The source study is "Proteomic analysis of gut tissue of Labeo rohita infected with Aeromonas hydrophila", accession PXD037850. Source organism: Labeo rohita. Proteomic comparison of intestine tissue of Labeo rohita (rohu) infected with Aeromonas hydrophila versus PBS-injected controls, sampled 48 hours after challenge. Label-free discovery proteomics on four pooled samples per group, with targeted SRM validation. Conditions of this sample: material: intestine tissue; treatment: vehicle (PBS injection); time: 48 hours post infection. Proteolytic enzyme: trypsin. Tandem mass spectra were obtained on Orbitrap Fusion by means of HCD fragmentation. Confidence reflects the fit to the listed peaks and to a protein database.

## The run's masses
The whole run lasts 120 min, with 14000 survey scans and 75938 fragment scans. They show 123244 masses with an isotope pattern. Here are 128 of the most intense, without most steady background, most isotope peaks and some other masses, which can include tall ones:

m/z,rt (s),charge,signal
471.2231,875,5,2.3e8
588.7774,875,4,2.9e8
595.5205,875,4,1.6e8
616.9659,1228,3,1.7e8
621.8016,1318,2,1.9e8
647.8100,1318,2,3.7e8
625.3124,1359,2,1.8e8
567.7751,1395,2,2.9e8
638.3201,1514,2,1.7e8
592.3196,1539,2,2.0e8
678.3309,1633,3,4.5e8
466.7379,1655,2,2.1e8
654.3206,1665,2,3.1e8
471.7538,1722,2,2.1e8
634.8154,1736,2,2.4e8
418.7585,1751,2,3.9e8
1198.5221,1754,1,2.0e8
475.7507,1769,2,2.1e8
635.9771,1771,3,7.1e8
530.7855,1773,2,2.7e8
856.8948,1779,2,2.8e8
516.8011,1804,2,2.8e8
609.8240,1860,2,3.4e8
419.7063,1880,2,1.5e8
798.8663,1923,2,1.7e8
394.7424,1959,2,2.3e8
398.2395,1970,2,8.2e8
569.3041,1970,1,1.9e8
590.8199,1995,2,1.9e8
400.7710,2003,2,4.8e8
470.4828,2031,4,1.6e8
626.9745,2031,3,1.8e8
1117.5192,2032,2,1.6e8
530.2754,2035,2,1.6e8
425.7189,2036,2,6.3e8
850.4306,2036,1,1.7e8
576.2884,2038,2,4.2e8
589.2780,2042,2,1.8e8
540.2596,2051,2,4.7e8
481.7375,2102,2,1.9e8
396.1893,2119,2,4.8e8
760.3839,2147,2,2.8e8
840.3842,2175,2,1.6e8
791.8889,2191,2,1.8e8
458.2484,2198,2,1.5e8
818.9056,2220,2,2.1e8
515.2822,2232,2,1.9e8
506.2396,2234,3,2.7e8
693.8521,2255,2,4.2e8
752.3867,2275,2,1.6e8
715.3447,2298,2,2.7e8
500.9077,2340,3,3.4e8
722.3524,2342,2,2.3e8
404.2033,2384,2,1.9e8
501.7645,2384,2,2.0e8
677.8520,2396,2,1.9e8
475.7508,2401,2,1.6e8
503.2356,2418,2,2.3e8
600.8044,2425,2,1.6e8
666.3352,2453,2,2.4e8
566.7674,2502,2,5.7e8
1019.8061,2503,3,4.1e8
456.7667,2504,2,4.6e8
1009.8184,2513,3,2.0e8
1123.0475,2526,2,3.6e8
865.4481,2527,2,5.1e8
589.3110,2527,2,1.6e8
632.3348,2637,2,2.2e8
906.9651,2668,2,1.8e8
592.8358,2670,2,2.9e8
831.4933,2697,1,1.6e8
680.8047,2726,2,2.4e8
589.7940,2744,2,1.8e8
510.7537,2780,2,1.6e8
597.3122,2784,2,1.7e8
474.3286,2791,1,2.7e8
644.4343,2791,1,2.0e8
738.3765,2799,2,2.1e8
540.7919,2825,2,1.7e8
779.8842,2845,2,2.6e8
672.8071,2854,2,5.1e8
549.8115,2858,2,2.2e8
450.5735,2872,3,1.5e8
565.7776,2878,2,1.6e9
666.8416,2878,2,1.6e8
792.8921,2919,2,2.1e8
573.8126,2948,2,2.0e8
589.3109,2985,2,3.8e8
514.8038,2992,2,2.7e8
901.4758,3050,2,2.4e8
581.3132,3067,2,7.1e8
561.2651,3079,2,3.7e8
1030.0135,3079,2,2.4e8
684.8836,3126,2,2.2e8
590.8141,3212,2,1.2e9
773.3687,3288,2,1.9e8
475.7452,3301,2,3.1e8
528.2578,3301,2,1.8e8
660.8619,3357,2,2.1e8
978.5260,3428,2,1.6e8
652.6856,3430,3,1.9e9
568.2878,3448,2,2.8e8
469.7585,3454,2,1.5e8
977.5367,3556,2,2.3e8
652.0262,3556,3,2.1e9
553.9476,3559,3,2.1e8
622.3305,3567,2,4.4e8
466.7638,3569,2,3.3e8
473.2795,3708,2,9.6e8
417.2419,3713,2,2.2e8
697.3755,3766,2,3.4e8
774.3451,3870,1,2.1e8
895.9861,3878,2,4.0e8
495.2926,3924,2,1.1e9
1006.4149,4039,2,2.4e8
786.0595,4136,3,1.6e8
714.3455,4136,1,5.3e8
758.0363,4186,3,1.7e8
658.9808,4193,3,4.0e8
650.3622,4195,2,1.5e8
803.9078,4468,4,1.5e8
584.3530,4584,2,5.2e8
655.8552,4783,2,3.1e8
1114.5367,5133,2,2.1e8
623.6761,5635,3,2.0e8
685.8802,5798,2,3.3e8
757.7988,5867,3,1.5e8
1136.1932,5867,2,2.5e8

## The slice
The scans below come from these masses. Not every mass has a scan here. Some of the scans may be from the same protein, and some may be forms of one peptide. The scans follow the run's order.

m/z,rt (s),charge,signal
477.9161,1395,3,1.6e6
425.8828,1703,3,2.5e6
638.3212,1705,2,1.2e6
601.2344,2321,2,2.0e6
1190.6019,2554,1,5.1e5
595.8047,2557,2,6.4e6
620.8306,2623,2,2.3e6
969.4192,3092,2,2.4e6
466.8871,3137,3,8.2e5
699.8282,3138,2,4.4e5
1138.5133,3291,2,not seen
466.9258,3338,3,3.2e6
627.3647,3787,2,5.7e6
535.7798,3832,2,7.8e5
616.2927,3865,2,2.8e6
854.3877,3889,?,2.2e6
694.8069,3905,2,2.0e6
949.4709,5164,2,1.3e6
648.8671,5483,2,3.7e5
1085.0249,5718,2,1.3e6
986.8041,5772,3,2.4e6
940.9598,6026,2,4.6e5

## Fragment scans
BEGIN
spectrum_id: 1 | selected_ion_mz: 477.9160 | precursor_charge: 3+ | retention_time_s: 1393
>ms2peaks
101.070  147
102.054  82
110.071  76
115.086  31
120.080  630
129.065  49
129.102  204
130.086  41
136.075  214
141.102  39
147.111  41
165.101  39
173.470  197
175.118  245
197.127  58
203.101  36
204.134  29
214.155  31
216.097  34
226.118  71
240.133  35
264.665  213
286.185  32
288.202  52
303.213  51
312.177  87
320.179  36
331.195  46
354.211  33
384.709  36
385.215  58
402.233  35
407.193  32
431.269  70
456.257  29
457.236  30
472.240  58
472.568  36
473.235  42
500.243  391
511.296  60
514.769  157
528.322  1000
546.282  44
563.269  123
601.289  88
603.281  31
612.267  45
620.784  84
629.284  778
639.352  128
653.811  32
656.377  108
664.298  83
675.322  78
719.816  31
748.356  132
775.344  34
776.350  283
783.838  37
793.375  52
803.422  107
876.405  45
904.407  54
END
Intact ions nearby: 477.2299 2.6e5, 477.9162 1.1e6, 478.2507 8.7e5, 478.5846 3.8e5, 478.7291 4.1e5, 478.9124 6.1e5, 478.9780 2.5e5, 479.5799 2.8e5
What each peak is: y1 +R at 175.118; y2 +K at 303.213; y3 +Q at 431.269; y4 +P at 528.322; y4^2+ at 264.665; y5 +Q at 656.377; y6^2+ +F at 402.233; b3 +REV at 385.215; b4 +D at 500.243; b5 +E at 629.284; b6 +F at 776.350; b7 +Q at 904.407; y2-17 at 286.185; y4-17 at 511.296; y5-17 at 639.352; y5-17^2+ at 320.179; b5-17 at 612.267; a5 at 601.289; a6 at 748.356; parent-17^3+ at 472.240; int(QP) at 226.118; int(PQK) at 354.211; immonium Q at 101.070; immonium E at 102.054; immonium F at 120.080
Likeliest peptide: REVDEFQPQKR
Estimated confidence: 0.99

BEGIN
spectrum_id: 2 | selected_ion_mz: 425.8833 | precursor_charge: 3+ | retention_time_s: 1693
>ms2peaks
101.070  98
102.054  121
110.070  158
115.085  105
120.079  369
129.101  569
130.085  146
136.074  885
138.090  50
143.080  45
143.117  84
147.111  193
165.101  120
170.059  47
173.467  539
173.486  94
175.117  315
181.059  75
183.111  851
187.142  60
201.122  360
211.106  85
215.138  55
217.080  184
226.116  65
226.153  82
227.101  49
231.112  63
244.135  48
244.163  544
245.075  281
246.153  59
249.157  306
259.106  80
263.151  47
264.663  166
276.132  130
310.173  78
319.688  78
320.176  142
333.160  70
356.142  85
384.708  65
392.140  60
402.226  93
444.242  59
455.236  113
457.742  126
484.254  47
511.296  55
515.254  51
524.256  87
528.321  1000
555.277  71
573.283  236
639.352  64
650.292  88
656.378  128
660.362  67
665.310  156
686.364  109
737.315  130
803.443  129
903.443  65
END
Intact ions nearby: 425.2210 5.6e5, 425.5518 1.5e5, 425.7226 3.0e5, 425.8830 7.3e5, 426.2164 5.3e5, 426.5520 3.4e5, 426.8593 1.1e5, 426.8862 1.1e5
Against scan 1, this peptide measures about 156.10 Da lighter. Recurring here: scan 1's y1, y4, y4^2+, y5 and y6^2+.
What each peak is: y1 +R at 175.117; y4 +PQK at 528.321; y4^2+ at 264.663; y5 +Q at 656.378; y6 +F at 803.443; y6^2+ at 402.226; y8^2+ +DE at 524.256; y4-17 at 511.296; y5-17 at 639.352; y5-17^2+ at 320.176; y7-18^2+ at 457.742; y8-18^2+ at 515.254; b2-18 at 211.106; a1 at 102.054; a2 at 201.122; int(DEF) at 392.140; immonium Q at 101.070; immonium F at 120.079
Likeliest peptide: EVDEFQPQKR
Estimated confidence: 0.99

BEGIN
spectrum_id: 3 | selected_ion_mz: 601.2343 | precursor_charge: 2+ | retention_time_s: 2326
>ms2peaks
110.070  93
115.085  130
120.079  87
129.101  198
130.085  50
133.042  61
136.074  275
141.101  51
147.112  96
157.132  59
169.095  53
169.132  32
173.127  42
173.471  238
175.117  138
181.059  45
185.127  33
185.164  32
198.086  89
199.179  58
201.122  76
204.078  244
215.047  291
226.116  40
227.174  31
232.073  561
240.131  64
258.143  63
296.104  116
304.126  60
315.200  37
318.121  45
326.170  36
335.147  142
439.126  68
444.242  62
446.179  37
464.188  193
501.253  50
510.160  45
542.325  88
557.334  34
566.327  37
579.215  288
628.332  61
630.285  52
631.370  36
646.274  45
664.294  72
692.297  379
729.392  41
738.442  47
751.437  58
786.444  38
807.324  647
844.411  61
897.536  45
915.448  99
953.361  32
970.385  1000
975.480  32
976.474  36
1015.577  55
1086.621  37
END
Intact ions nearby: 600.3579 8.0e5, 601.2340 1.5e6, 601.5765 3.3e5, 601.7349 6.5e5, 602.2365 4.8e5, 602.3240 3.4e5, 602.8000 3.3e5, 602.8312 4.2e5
What each peak is: y1 +R at 175.117; y2 +C[Carbamidomethyl] at 335.147; y3 +E at 464.188; y4 +D at 579.215; y5 +I at 692.297; y6 +D at 807.324; y7 +Y at 970.385; b2 +AC[Carbamidomethyl] at 232.073; b4 +YD at 510.160; y2-17 at 318.121; y3-18 at 446.179; y7-17 at 953.361; a2 at 204.078; int(C[Carbamidomethyl]YD) at 439.126; immonium C(cam) at 133.042; immonium Y at 136.074
Likeliest peptide: AC[Carbamidomethyl]YDIDEC[Carbamidomethyl]R
Estimated confidence: 0.99

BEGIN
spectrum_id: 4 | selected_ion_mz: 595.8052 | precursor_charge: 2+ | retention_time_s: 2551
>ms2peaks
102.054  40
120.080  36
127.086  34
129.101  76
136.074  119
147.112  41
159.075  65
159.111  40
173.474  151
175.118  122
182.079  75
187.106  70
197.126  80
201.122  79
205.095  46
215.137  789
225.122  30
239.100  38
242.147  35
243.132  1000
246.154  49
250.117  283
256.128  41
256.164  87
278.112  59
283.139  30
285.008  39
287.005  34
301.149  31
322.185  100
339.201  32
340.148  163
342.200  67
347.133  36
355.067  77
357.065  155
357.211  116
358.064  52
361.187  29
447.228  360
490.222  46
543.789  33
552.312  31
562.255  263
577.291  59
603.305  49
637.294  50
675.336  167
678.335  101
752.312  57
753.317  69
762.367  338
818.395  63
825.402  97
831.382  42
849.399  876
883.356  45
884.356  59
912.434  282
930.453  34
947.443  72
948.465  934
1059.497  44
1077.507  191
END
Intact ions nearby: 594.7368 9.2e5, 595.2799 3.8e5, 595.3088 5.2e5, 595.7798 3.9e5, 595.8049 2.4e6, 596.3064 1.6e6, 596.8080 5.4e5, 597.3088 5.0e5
What each peak is: y1 +R at 175.118; y4 +GSQ at 447.228; y5 +D at 562.255; y6 +L at 675.336; y7 +S at 762.367; y8 +S at 849.399; y9 +V at 948.465; y10 +E at 1077.507; b2 +IE at 243.132; b3 +V at 342.200; y8-18 at 831.382; y9-18 at 930.453; y10-18 at 1059.497; b2-18 at 225.122; a2 at 215.137; int(VS-28) at 159.111; int(VS) at 187.106; int(SL) at 201.122; immonium E at 102.054
Likeliest peptide: IEVSSLDGSQR
Estimated confidence: 0.99

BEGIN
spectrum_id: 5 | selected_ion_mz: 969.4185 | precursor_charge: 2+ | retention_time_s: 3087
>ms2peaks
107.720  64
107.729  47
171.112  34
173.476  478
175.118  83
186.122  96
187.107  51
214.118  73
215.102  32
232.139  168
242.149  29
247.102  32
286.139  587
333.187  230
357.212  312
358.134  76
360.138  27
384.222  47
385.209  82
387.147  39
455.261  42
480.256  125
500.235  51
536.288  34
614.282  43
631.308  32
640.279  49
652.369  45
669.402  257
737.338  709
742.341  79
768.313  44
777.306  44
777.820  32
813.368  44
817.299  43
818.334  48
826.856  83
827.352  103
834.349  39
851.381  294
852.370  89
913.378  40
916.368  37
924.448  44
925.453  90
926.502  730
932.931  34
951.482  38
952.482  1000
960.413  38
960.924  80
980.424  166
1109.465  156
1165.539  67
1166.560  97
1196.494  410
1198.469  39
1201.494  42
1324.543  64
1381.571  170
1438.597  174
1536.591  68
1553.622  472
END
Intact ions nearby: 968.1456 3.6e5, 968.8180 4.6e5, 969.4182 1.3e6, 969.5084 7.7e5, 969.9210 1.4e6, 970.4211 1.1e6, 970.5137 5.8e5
What each peak is: y1 +R at 175.118; y2 +G at 232.139; y3 +T at 333.187; y4 +F at 480.256; y5 +C[Carbamidomethyl] at 640.279; y6 +P at 737.338; y7 +N at 851.381; y8 +E at 980.424; y9 +E at 1109.465; y10 +S at 1196.494; y11 +Q at 1324.543; y12 +G at 1381.571; y13 +G at 1438.597; y14 +N[Deamidated] at 1553.622; y14^2+ at 777.306; y15^2+ +V at 826.856; b2 +IG at 171.112; b3 +D at 286.139; b4 +V at 385.209; b5 +N[Deamidated] at 500.235; b7 +GG at 614.282; b8 +Q at 742.341; b12 at 1201.494; y7-17 at 834.349; y14-17 at 1536.591; y14-18^2+ at 768.313; y15-17^2+ at 818.334; a4 at 357.212; parent-18^2+ at 960.413; int(DV-28) at 187.107; int(DV) at 215.102; int(N[Deamidated]GGQ) at 358.134; int(GDVN[Deamidated]) at 387.147; y15^2+ isotope at 827.352
Likeliest peptide: IGDVN[Deamidated]GGQSEENPC[Carbamidomethyl]FTGR
Estimated confidence: 0.99

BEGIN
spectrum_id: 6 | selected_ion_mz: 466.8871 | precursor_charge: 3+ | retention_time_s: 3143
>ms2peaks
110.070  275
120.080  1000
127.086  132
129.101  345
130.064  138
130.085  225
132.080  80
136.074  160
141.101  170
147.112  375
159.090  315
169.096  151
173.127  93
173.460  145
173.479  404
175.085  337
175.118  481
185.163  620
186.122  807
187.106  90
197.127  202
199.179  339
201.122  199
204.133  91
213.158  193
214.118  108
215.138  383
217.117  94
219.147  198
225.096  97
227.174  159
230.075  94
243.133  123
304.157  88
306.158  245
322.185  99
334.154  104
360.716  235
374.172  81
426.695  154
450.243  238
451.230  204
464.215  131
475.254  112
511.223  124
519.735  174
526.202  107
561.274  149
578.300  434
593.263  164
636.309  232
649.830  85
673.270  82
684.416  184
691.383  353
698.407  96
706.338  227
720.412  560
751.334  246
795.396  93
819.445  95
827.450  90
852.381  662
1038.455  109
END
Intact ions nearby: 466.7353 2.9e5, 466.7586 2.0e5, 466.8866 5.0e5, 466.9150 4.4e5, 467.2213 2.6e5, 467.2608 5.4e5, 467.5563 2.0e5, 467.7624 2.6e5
What each peak is: y1 +R at 175.118; y5 at 636.309; y6 +D at 751.334; y7 +T at 852.381; y7^2+ at 426.695; y8 +W at 1038.455; y8^2+ at 519.735; y9^2+ +F at 593.263; b2 +NV at 214.118; y8-17^2+ at 511.223; a2 at 186.122; immonium F at 120.080; immonium W at 159.090
Likeliest peptide: NVFWTDSMKDR
Estimated confidence: 0.99

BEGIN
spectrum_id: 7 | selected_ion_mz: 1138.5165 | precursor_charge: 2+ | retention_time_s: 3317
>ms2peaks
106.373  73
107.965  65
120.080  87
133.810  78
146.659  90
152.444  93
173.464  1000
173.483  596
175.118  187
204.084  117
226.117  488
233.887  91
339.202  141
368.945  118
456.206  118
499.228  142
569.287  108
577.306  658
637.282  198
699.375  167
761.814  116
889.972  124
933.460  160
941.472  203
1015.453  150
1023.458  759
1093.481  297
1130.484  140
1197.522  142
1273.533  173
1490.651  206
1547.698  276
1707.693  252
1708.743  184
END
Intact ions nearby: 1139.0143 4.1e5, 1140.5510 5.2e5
What each peak is: y1 +R at 175.118; y5 at 577.306; y8 +NNQ at 933.460; y9 +C[Carbamidomethyl] at 1093.481; y13 at 1490.651; y14 +G at 1547.698; y15 +C[Carbamidomethyl] at 1707.693; y18^2+ +PQI at 1023.458; b4 at 456.206; b5 +I at 569.287; int(PQI) at 339.202; int(PQIC[Carbamidomethyl]) at 499.228; immonium F at 120.080
Likeliest peptide: ETPQIC[Carbamidomethyl]GPNSVC[Carbamidomethyl]NNQPGTFR
Estimated confidence: 0.90

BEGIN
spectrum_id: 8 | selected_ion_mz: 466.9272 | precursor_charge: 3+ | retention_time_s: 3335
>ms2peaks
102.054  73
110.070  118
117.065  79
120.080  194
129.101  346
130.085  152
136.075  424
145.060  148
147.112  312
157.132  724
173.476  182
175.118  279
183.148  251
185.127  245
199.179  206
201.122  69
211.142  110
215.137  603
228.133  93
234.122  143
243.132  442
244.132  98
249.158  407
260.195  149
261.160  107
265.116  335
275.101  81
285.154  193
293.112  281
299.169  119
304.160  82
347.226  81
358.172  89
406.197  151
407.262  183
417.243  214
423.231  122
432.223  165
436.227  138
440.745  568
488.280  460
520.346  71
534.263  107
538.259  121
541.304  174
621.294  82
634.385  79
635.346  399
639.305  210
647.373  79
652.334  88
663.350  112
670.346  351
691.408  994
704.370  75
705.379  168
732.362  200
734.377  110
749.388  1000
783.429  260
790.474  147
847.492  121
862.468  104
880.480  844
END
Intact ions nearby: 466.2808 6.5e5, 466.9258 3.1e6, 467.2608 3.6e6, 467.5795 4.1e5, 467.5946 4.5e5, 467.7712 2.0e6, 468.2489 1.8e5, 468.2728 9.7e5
What each peak is: y1 +K at 147.112; y2 +L at 260.195; y3 +S at 347.226; y5 +GH at 541.304; y6 +E at 670.346; y7 +L at 783.429; y8 +P at 880.480; y8^2+ at 440.745; b2 +IE at 243.132; b3 +Y at 406.197; y1-18 at 129.101; y1-17 at 130.085; y6-18 at 652.334; y8-18 at 862.468; y9-18^2+ at 488.280; a2 at 215.137; int(PLEGH) at 534.263; int(PLEGHS) at 621.294; immonium E at 102.054; immonium H at 110.070; immonium Y at 136.075
Likeliest peptide: IEYIPLEGHSLK
Estimated confidence: 0.99

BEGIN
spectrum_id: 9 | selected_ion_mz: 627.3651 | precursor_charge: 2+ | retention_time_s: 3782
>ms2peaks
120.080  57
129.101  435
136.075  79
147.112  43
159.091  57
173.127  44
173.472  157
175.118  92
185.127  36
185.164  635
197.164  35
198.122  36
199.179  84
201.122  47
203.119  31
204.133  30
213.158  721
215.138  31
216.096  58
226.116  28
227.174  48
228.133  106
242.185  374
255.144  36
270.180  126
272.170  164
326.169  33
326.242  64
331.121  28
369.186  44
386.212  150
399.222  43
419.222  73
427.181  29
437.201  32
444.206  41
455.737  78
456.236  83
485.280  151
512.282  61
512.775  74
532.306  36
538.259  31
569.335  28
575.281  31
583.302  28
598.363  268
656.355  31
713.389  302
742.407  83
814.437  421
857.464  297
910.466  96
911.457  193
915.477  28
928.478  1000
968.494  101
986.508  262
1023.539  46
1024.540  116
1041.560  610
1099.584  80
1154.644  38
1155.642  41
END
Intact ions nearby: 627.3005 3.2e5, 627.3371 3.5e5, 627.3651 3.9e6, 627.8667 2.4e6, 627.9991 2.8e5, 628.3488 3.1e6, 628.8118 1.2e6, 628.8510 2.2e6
What each peak is: y1 +R at 175.118; y2 +P at 272.170; y3 +N at 386.212; y4 +V at 485.280; y5 +L at 598.363; y6 +D at 713.389; y7 +T at 814.437; y8 +N at 928.478; y9 +I at 1041.560; y10 +L at 1154.644; b2 +VL at 213.158; b3 +I at 326.242; b6 +NTD at 656.355; y2-17 at 255.144; y3-17 at 369.186; y8-18 at 910.466; y8-17 at 911.457; y8-18^2+ at 455.737; y9-17 at 1024.540; y9-18^2+ at 512.282; y9-17^2+ at 512.775; a2 at 185.164; int(LI-28) at 199.179; int(NT) at 216.096; int(LI) at 227.174; int(IN) at 228.133; int(NTD) at 331.121; int(INTD) at 444.206; y8-18^2+ isotope at 456.236; y10 isotope at 1155.642
Likeliest peptide: VLINTDLVNPR
Estimated confidence: 0.99

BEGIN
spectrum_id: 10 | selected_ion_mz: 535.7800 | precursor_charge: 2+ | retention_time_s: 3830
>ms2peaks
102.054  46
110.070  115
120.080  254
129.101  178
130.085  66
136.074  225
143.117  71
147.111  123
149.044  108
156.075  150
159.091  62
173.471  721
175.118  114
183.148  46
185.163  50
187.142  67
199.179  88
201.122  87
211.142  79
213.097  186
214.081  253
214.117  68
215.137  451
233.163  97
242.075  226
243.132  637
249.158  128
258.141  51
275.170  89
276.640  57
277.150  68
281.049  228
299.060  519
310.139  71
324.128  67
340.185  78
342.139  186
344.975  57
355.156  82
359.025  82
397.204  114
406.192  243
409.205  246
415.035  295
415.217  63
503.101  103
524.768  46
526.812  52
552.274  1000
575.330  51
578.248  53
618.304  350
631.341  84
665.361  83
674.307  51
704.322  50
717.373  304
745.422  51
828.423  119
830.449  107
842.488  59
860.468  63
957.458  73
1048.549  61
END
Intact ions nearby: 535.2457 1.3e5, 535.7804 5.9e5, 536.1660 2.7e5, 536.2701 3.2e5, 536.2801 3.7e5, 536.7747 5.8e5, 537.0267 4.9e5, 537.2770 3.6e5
Relative to scan 8, this peptide measures about 328.21 Da lighter. The peaks in common include that scan's b2 and b3. Moved by the same mass, divided by the ion's charge: that scan's y5 to 213.097 (y2 here), y6 to 342.139 (y3 here), y8 to 552.274 (y5 here), y8^2+ to 276.640 (y5^2+ here).
What each peak is: y1 +H at 156.075; y2 +G at 213.097; y3 +E at 342.139; y5 +PL at 552.274; y5^2+ at 276.640; y6 +I at 665.361; y7 +Y at 828.423; y8 +E at 957.458; b2 +IE at 243.132; b3 +Y at 406.192; y3-18 at 324.128; a2 at 215.137; int(PLE) at 340.185; int(PLEG) at 397.204; immonium E at 102.054; immonium H at 110.070; immonium Y at 136.074
Likeliest peptide: IEYIPLEGH
Estimated confidence: 0.99

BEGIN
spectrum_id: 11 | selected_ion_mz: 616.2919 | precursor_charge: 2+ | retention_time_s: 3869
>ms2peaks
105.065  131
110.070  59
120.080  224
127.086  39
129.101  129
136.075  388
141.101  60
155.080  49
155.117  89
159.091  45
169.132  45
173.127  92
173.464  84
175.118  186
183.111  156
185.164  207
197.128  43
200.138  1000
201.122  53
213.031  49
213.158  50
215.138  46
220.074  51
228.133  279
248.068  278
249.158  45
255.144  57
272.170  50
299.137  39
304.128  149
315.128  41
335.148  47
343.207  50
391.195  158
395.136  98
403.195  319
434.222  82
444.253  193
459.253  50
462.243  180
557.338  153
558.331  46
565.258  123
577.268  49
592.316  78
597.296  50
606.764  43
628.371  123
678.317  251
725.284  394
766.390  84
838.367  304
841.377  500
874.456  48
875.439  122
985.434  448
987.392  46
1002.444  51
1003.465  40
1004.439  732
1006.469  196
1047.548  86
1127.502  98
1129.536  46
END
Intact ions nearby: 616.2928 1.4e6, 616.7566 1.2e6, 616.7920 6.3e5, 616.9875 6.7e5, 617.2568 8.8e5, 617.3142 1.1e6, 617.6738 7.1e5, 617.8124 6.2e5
What each peak is: y1 +R at 175.118; y3 +WT at 462.243; y4 +D at 577.268; y5 +T at 678.317; y6 +Y at 841.377; y7 +Y at 1004.439; b2 +NL at 228.133; b3 +Y at 391.195; a2 at 200.138; immonium Y at 136.075; immonium W at 159.091
Likeliest peptide: NLYYTDWTR
Estimated confidence: 0.99
Probably co-isolated: SC[Carbamidomethyl]FLC[Carbamidomethyl]MVC[Carbamidomethyl]R, 2+, precursor 616.76. Ions: b2 at 248.068; y2 at 335.148; b3 at 395.136; y4 at 565.258; y5 at 725.284; y6 at 838.367; y7 at 985.434

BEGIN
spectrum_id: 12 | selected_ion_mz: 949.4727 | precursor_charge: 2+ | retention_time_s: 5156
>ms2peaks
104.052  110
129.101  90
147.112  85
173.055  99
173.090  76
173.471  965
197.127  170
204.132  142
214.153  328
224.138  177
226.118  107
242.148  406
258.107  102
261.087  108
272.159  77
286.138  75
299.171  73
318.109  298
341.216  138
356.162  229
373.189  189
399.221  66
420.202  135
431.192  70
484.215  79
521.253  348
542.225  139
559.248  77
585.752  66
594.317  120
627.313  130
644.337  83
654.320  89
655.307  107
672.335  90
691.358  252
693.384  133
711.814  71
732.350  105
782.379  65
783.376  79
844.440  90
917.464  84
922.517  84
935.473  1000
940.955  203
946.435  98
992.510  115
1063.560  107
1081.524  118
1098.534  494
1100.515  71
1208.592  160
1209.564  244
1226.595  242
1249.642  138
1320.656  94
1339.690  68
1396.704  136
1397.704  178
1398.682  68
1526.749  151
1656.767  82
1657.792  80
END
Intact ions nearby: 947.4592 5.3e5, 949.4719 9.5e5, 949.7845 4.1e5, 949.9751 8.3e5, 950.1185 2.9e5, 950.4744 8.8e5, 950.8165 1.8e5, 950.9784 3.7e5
What each peak is: y1 +K at 147.112; y2 +G at 204.132; y4 +TD at 420.202; y5 +T at 521.253; y7 +GL at 691.358; y9 +PF at 935.473; y10 +Y at 1098.534; y11 +Q at 1226.595; y12 +I at 1339.690; y13 +G at 1396.704; y15 +ME at 1656.767; b2 +QL at 242.148; b3 +M at 373.189; b5 +EG at 559.248; b6 +I at 672.335; y1-18 at 129.101; y9-18 at 917.464; y10-17 at 1081.524; y11-18 at 1208.592; y11-17 at 1209.564; b2-18 at 224.138; b3-17 at 356.162; b4-18 at 484.215; b5-17 at 542.225; b6-18 at 654.320; b6-17 at 655.307; b7-18 at 782.379; b7-17 at 783.376; b8-17 at 946.435; a2 at 214.153; a6 at 644.337; parent-17^2+ at 940.955; int(DG) at 173.055; int(ME) at 261.087; int(GLT) at 272.159; int(GIQ) at 299.171; int(MEG) at 318.109; int(LMEG) at 431.192; immonium M at 104.052; y13 isotope at 1397.704
Likeliest peptide: QLMEGIQYPFGLTTDGK
Estimated confidence: 0.99

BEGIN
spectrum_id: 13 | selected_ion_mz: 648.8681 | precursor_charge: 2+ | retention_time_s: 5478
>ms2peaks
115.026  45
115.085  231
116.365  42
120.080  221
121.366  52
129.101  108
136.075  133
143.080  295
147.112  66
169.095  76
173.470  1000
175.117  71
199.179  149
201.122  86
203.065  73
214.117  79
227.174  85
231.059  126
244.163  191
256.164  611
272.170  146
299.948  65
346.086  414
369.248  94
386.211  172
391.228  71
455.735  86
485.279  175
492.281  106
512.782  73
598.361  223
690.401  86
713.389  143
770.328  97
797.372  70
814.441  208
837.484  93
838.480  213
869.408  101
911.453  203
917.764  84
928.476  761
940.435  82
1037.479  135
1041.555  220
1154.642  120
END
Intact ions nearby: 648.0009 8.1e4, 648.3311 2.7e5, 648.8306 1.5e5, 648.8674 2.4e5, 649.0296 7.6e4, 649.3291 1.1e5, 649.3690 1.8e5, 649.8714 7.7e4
Relative to scan 9, this peptide measures about 43.01 Da heavier. Shared peaks include that scan's y3, y4, y5, y6, y7, y8, y9 and y10. Shifted by that mass: that scan's b2 to 256.164, b3 to 369.248.
What each peak is: y1 +R at 175.117; y2 +P at 272.170; y3 +N at 386.211; y4 +V at 485.279; y5 +L at 598.361; y6 +D at 713.389; y7 +T at 814.441; y8 +N at 928.476; y9 +I at 1041.555; y10 +L at 1154.642; b1 +[Carbamyl]-V at 143.080; b2 +L at 256.164; b3 +I at 369.248; y8-17 at 911.453; y8-18^2+ at 455.735; a1 at 115.085; int(LI-28) at 199.179; int(VN) at 214.117; int(LI) at 227.174
Likeliest peptide: [Carbamyl]-VLINTDLVNPR
Estimated confidence: 0.85
Not ruled out: other, 0.15

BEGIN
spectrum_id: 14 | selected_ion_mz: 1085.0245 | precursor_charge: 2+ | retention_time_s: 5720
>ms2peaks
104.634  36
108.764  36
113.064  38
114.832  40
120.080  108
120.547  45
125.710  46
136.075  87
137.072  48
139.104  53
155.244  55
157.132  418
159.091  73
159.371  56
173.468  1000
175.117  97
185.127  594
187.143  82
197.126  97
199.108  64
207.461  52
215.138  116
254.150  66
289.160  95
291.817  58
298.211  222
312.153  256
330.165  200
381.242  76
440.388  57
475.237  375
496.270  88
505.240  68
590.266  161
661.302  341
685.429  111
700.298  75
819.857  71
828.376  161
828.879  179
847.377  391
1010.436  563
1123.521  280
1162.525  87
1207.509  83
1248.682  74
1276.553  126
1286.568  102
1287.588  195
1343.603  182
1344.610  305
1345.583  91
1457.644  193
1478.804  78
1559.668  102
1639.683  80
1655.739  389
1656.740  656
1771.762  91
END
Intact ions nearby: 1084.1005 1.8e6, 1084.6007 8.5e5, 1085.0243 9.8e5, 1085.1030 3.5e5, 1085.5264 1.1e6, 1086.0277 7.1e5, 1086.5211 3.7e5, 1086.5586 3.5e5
What each peak is: y1 +R at 175.117; y2 +N at 289.160; y3 +W at 475.237; y4 +D at 590.266; y5 +A at 661.302; y6 +W at 847.377; y7 +Y at 1010.436; y8 +I at 1123.521; y9 +Y at 1286.568; y10 +G at 1343.603; y11 +N at 1457.644; y13 +PT at 1655.739; y13^2+ at 828.376; b2 +AI at 185.127; b3 +L at 298.211; y13-17^2+ at 819.857; b4-18 at 381.242; b5-18 at 496.270; a2 at 157.132; int(LT-28) at 187.143; int(LT-18) at 197.126; int(PT) at 199.108; int(LT) at 215.138; int(LTD-18) at 312.153; int(LTD) at 330.165; immonium Y at 136.075; immonium W at 159.091; y13^2+ isotope at 828.879; y13 isotope at 1656.740
Likeliest peptide: AILTDPTNGYIYWADWNR
Estimated confidence: 0.99

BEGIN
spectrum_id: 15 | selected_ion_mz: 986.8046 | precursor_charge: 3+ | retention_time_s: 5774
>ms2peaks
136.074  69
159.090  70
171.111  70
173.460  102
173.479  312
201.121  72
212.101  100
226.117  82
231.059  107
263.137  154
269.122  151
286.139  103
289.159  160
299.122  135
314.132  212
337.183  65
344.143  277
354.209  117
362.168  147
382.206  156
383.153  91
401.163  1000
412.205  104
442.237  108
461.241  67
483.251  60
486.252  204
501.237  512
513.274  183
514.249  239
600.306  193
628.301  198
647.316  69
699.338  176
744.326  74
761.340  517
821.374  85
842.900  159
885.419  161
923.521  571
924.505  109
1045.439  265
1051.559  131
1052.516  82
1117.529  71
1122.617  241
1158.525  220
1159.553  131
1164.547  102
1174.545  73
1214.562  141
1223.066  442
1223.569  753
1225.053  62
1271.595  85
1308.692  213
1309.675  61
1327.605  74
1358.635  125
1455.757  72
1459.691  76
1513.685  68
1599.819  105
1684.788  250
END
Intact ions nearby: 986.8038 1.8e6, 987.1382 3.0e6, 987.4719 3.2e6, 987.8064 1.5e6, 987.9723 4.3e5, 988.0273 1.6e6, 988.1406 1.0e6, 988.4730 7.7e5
What each peak is: y4 at 442.237; y5 +A at 513.274; y6 +D at 628.301; y7 +A at 699.338; y8 +W at 885.419; y9 +C[Carbamidomethyl] at 1045.439; y10 +L at 1158.525; y11 +L at 1271.595; y12 +S at 1358.635; y13 +T at 1459.691; y15 +PQ at 1684.788; y15^2+ at 842.900; y20^2+ at 1117.529; y21^2+ +N at 1174.545; y22^2+ +P at 1223.066; b2 +DD at 231.059; b3 +L at 344.143; b4 +G at 401.163; b5 +L at 514.249; b11 at 1159.553; y22-17^2+ at 1214.562; b4-18 at 383.153; a5 at 486.252; int(LG) at 171.111; int(SL) at 201.121; int(PN) at 212.101; int(PQ) at 226.117; int(PNG) at 269.122; int(DLG) at 286.139; int(GLPN) at 382.206; int(PNGLT) at 483.251; immonium Y at 136.074; immonium W at 159.090; y22^2+ isotope at 1223.569
Likeliest peptide: DDLGLPNGLTYDPQTSLLC[Carbamidomethyl]WADAGTHK
Estimated confidence: 0.99
Probably co-isolated: DVFVWYLTEGC[Carbamidomethyl]ESQIK, 2+, precursor 987.47. Ions: b3 at 362.168; b5 at 647.316; y7 at 821.374; y10 at 1164.547; y11 at 1327.605; y12 at 1513.685

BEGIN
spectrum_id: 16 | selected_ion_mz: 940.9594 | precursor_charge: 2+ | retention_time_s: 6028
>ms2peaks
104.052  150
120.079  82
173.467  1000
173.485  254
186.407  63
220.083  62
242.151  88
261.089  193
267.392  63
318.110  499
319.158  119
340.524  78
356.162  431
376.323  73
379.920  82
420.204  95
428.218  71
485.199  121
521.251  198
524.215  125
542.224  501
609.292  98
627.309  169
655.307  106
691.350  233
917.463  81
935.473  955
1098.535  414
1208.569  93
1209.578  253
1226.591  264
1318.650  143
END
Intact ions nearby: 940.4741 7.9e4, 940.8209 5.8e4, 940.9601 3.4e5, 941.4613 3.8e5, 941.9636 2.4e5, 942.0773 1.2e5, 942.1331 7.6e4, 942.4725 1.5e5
Against scan 12, the neutral mass is about 17.03 Da lighter. The peaks in common include scan 12's y4, y5, y7, y9, y10 and y11. Shifted by that mass: that scan's b3 to 356.162, b5 to 542.224, b6 to 655.307.
What each peak is: y3 +DGK at 319.158; y4 +T at 420.204; y5 +T at 521.251; y7 +GL at 691.350; y9 +PF at 935.473; y10 +Y at 1098.535; y11 +Q at 1226.591; b3 +[Gln->pyro-Glu]-QLM at 356.162; b4 +E at 485.199; b5 +G at 542.224; b6 +I at 655.307; y9-18 at 917.463; b5-18 at 524.215; a6 at 627.309; int(ME) at 261.089; int(MEG) at 318.110; immonium M at 104.052; immonium F at 120.079
Likeliest peptide: [Gln->pyro-Glu]-QLMEGIQYPFGLTTDGK
Estimated confidence: 0.99

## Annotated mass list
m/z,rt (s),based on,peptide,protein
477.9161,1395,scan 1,REVDEFQPQKR,Nidogen-1 (A0A498LVN4)
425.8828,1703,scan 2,EVDEFQPQKR,Nidogen-1 (A0A498LVN4)
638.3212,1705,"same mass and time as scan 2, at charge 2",EVDEFQPQKR,Nidogen-1 (A0A498LVN4)
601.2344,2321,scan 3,AC[Carbamidomethyl]YDIDEC[Carbamidomethyl]R,Nidogen-1 (A0A498LVN4)
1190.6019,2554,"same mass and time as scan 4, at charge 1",IEVSSLDGSQR,Nidogen-1 (A0A498LVN4)
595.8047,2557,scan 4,IEVSSLDGSQR,Nidogen-1 (A0A498LVN4)
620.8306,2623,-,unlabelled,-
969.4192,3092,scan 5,IGDVN[Deamidated]GGQSEENPC[Carbamidomethyl]FTGR,Nidogen-1 (A0A498LVN4)
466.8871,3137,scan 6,NVFWTDSMKDR,Nidogen-1 (A0A498LVN4)
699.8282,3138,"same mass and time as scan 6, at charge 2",NVFWTDSMKDR,Nidogen-1 (A0A498LVN4)
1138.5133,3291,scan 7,ETPQIC[Carbamidomethyl]GPNSVC[Carbamidomethyl]NNQPGTFR,Nidogen-1 (A0A498LVN4)
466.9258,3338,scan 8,IEYIPLEGHSLK,Nidogen-1 (A0A498LVN4)
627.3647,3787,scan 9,VLINTDLVNPR,Nidogen-1 (A0A498LVN4)
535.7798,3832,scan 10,IEYIPLEGH,Nidogen-1 (A0A498LVN4)
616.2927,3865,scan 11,NLYYTDWTR,Nidogen-1 (A0A498LVN4)
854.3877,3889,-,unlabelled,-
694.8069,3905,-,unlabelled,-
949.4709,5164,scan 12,QLMEGIQYPFGLTTDGK,Nidogen-1 (A0A498LVN4)
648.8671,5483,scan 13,[Carbamyl]-VLINTDLVNPR,Nidogen-1 (A0A498LVN4)
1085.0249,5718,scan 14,AILTDPTNGYIYWADWNR,Nidogen-1 (A0A498LVN4)
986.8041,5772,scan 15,DDLGLPNGLTYDPQTSLLC[Carbamidomethyl]WADAGTHK,Nidogen-1 (A0A498LVN4)
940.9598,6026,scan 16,[Gln->pyro-Glu]-QLMEGIQYPFGLTTDGK,Nidogen-1 (A0A498LVN4)

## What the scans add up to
- Scans 1, 2, 3, 4, 5, 6, 7, 8, 9, 10, 11, 12, 13, 14, 15 and 16: 14 peptides of Nidogen-1 (ROHU_031438, A0A498LVN4). These scans cover residues 613-630, 661-689, 901-912, 958-979, 981-1009, 1030-1056, 1069-1094 and 1106-1116 of its 1230 residues.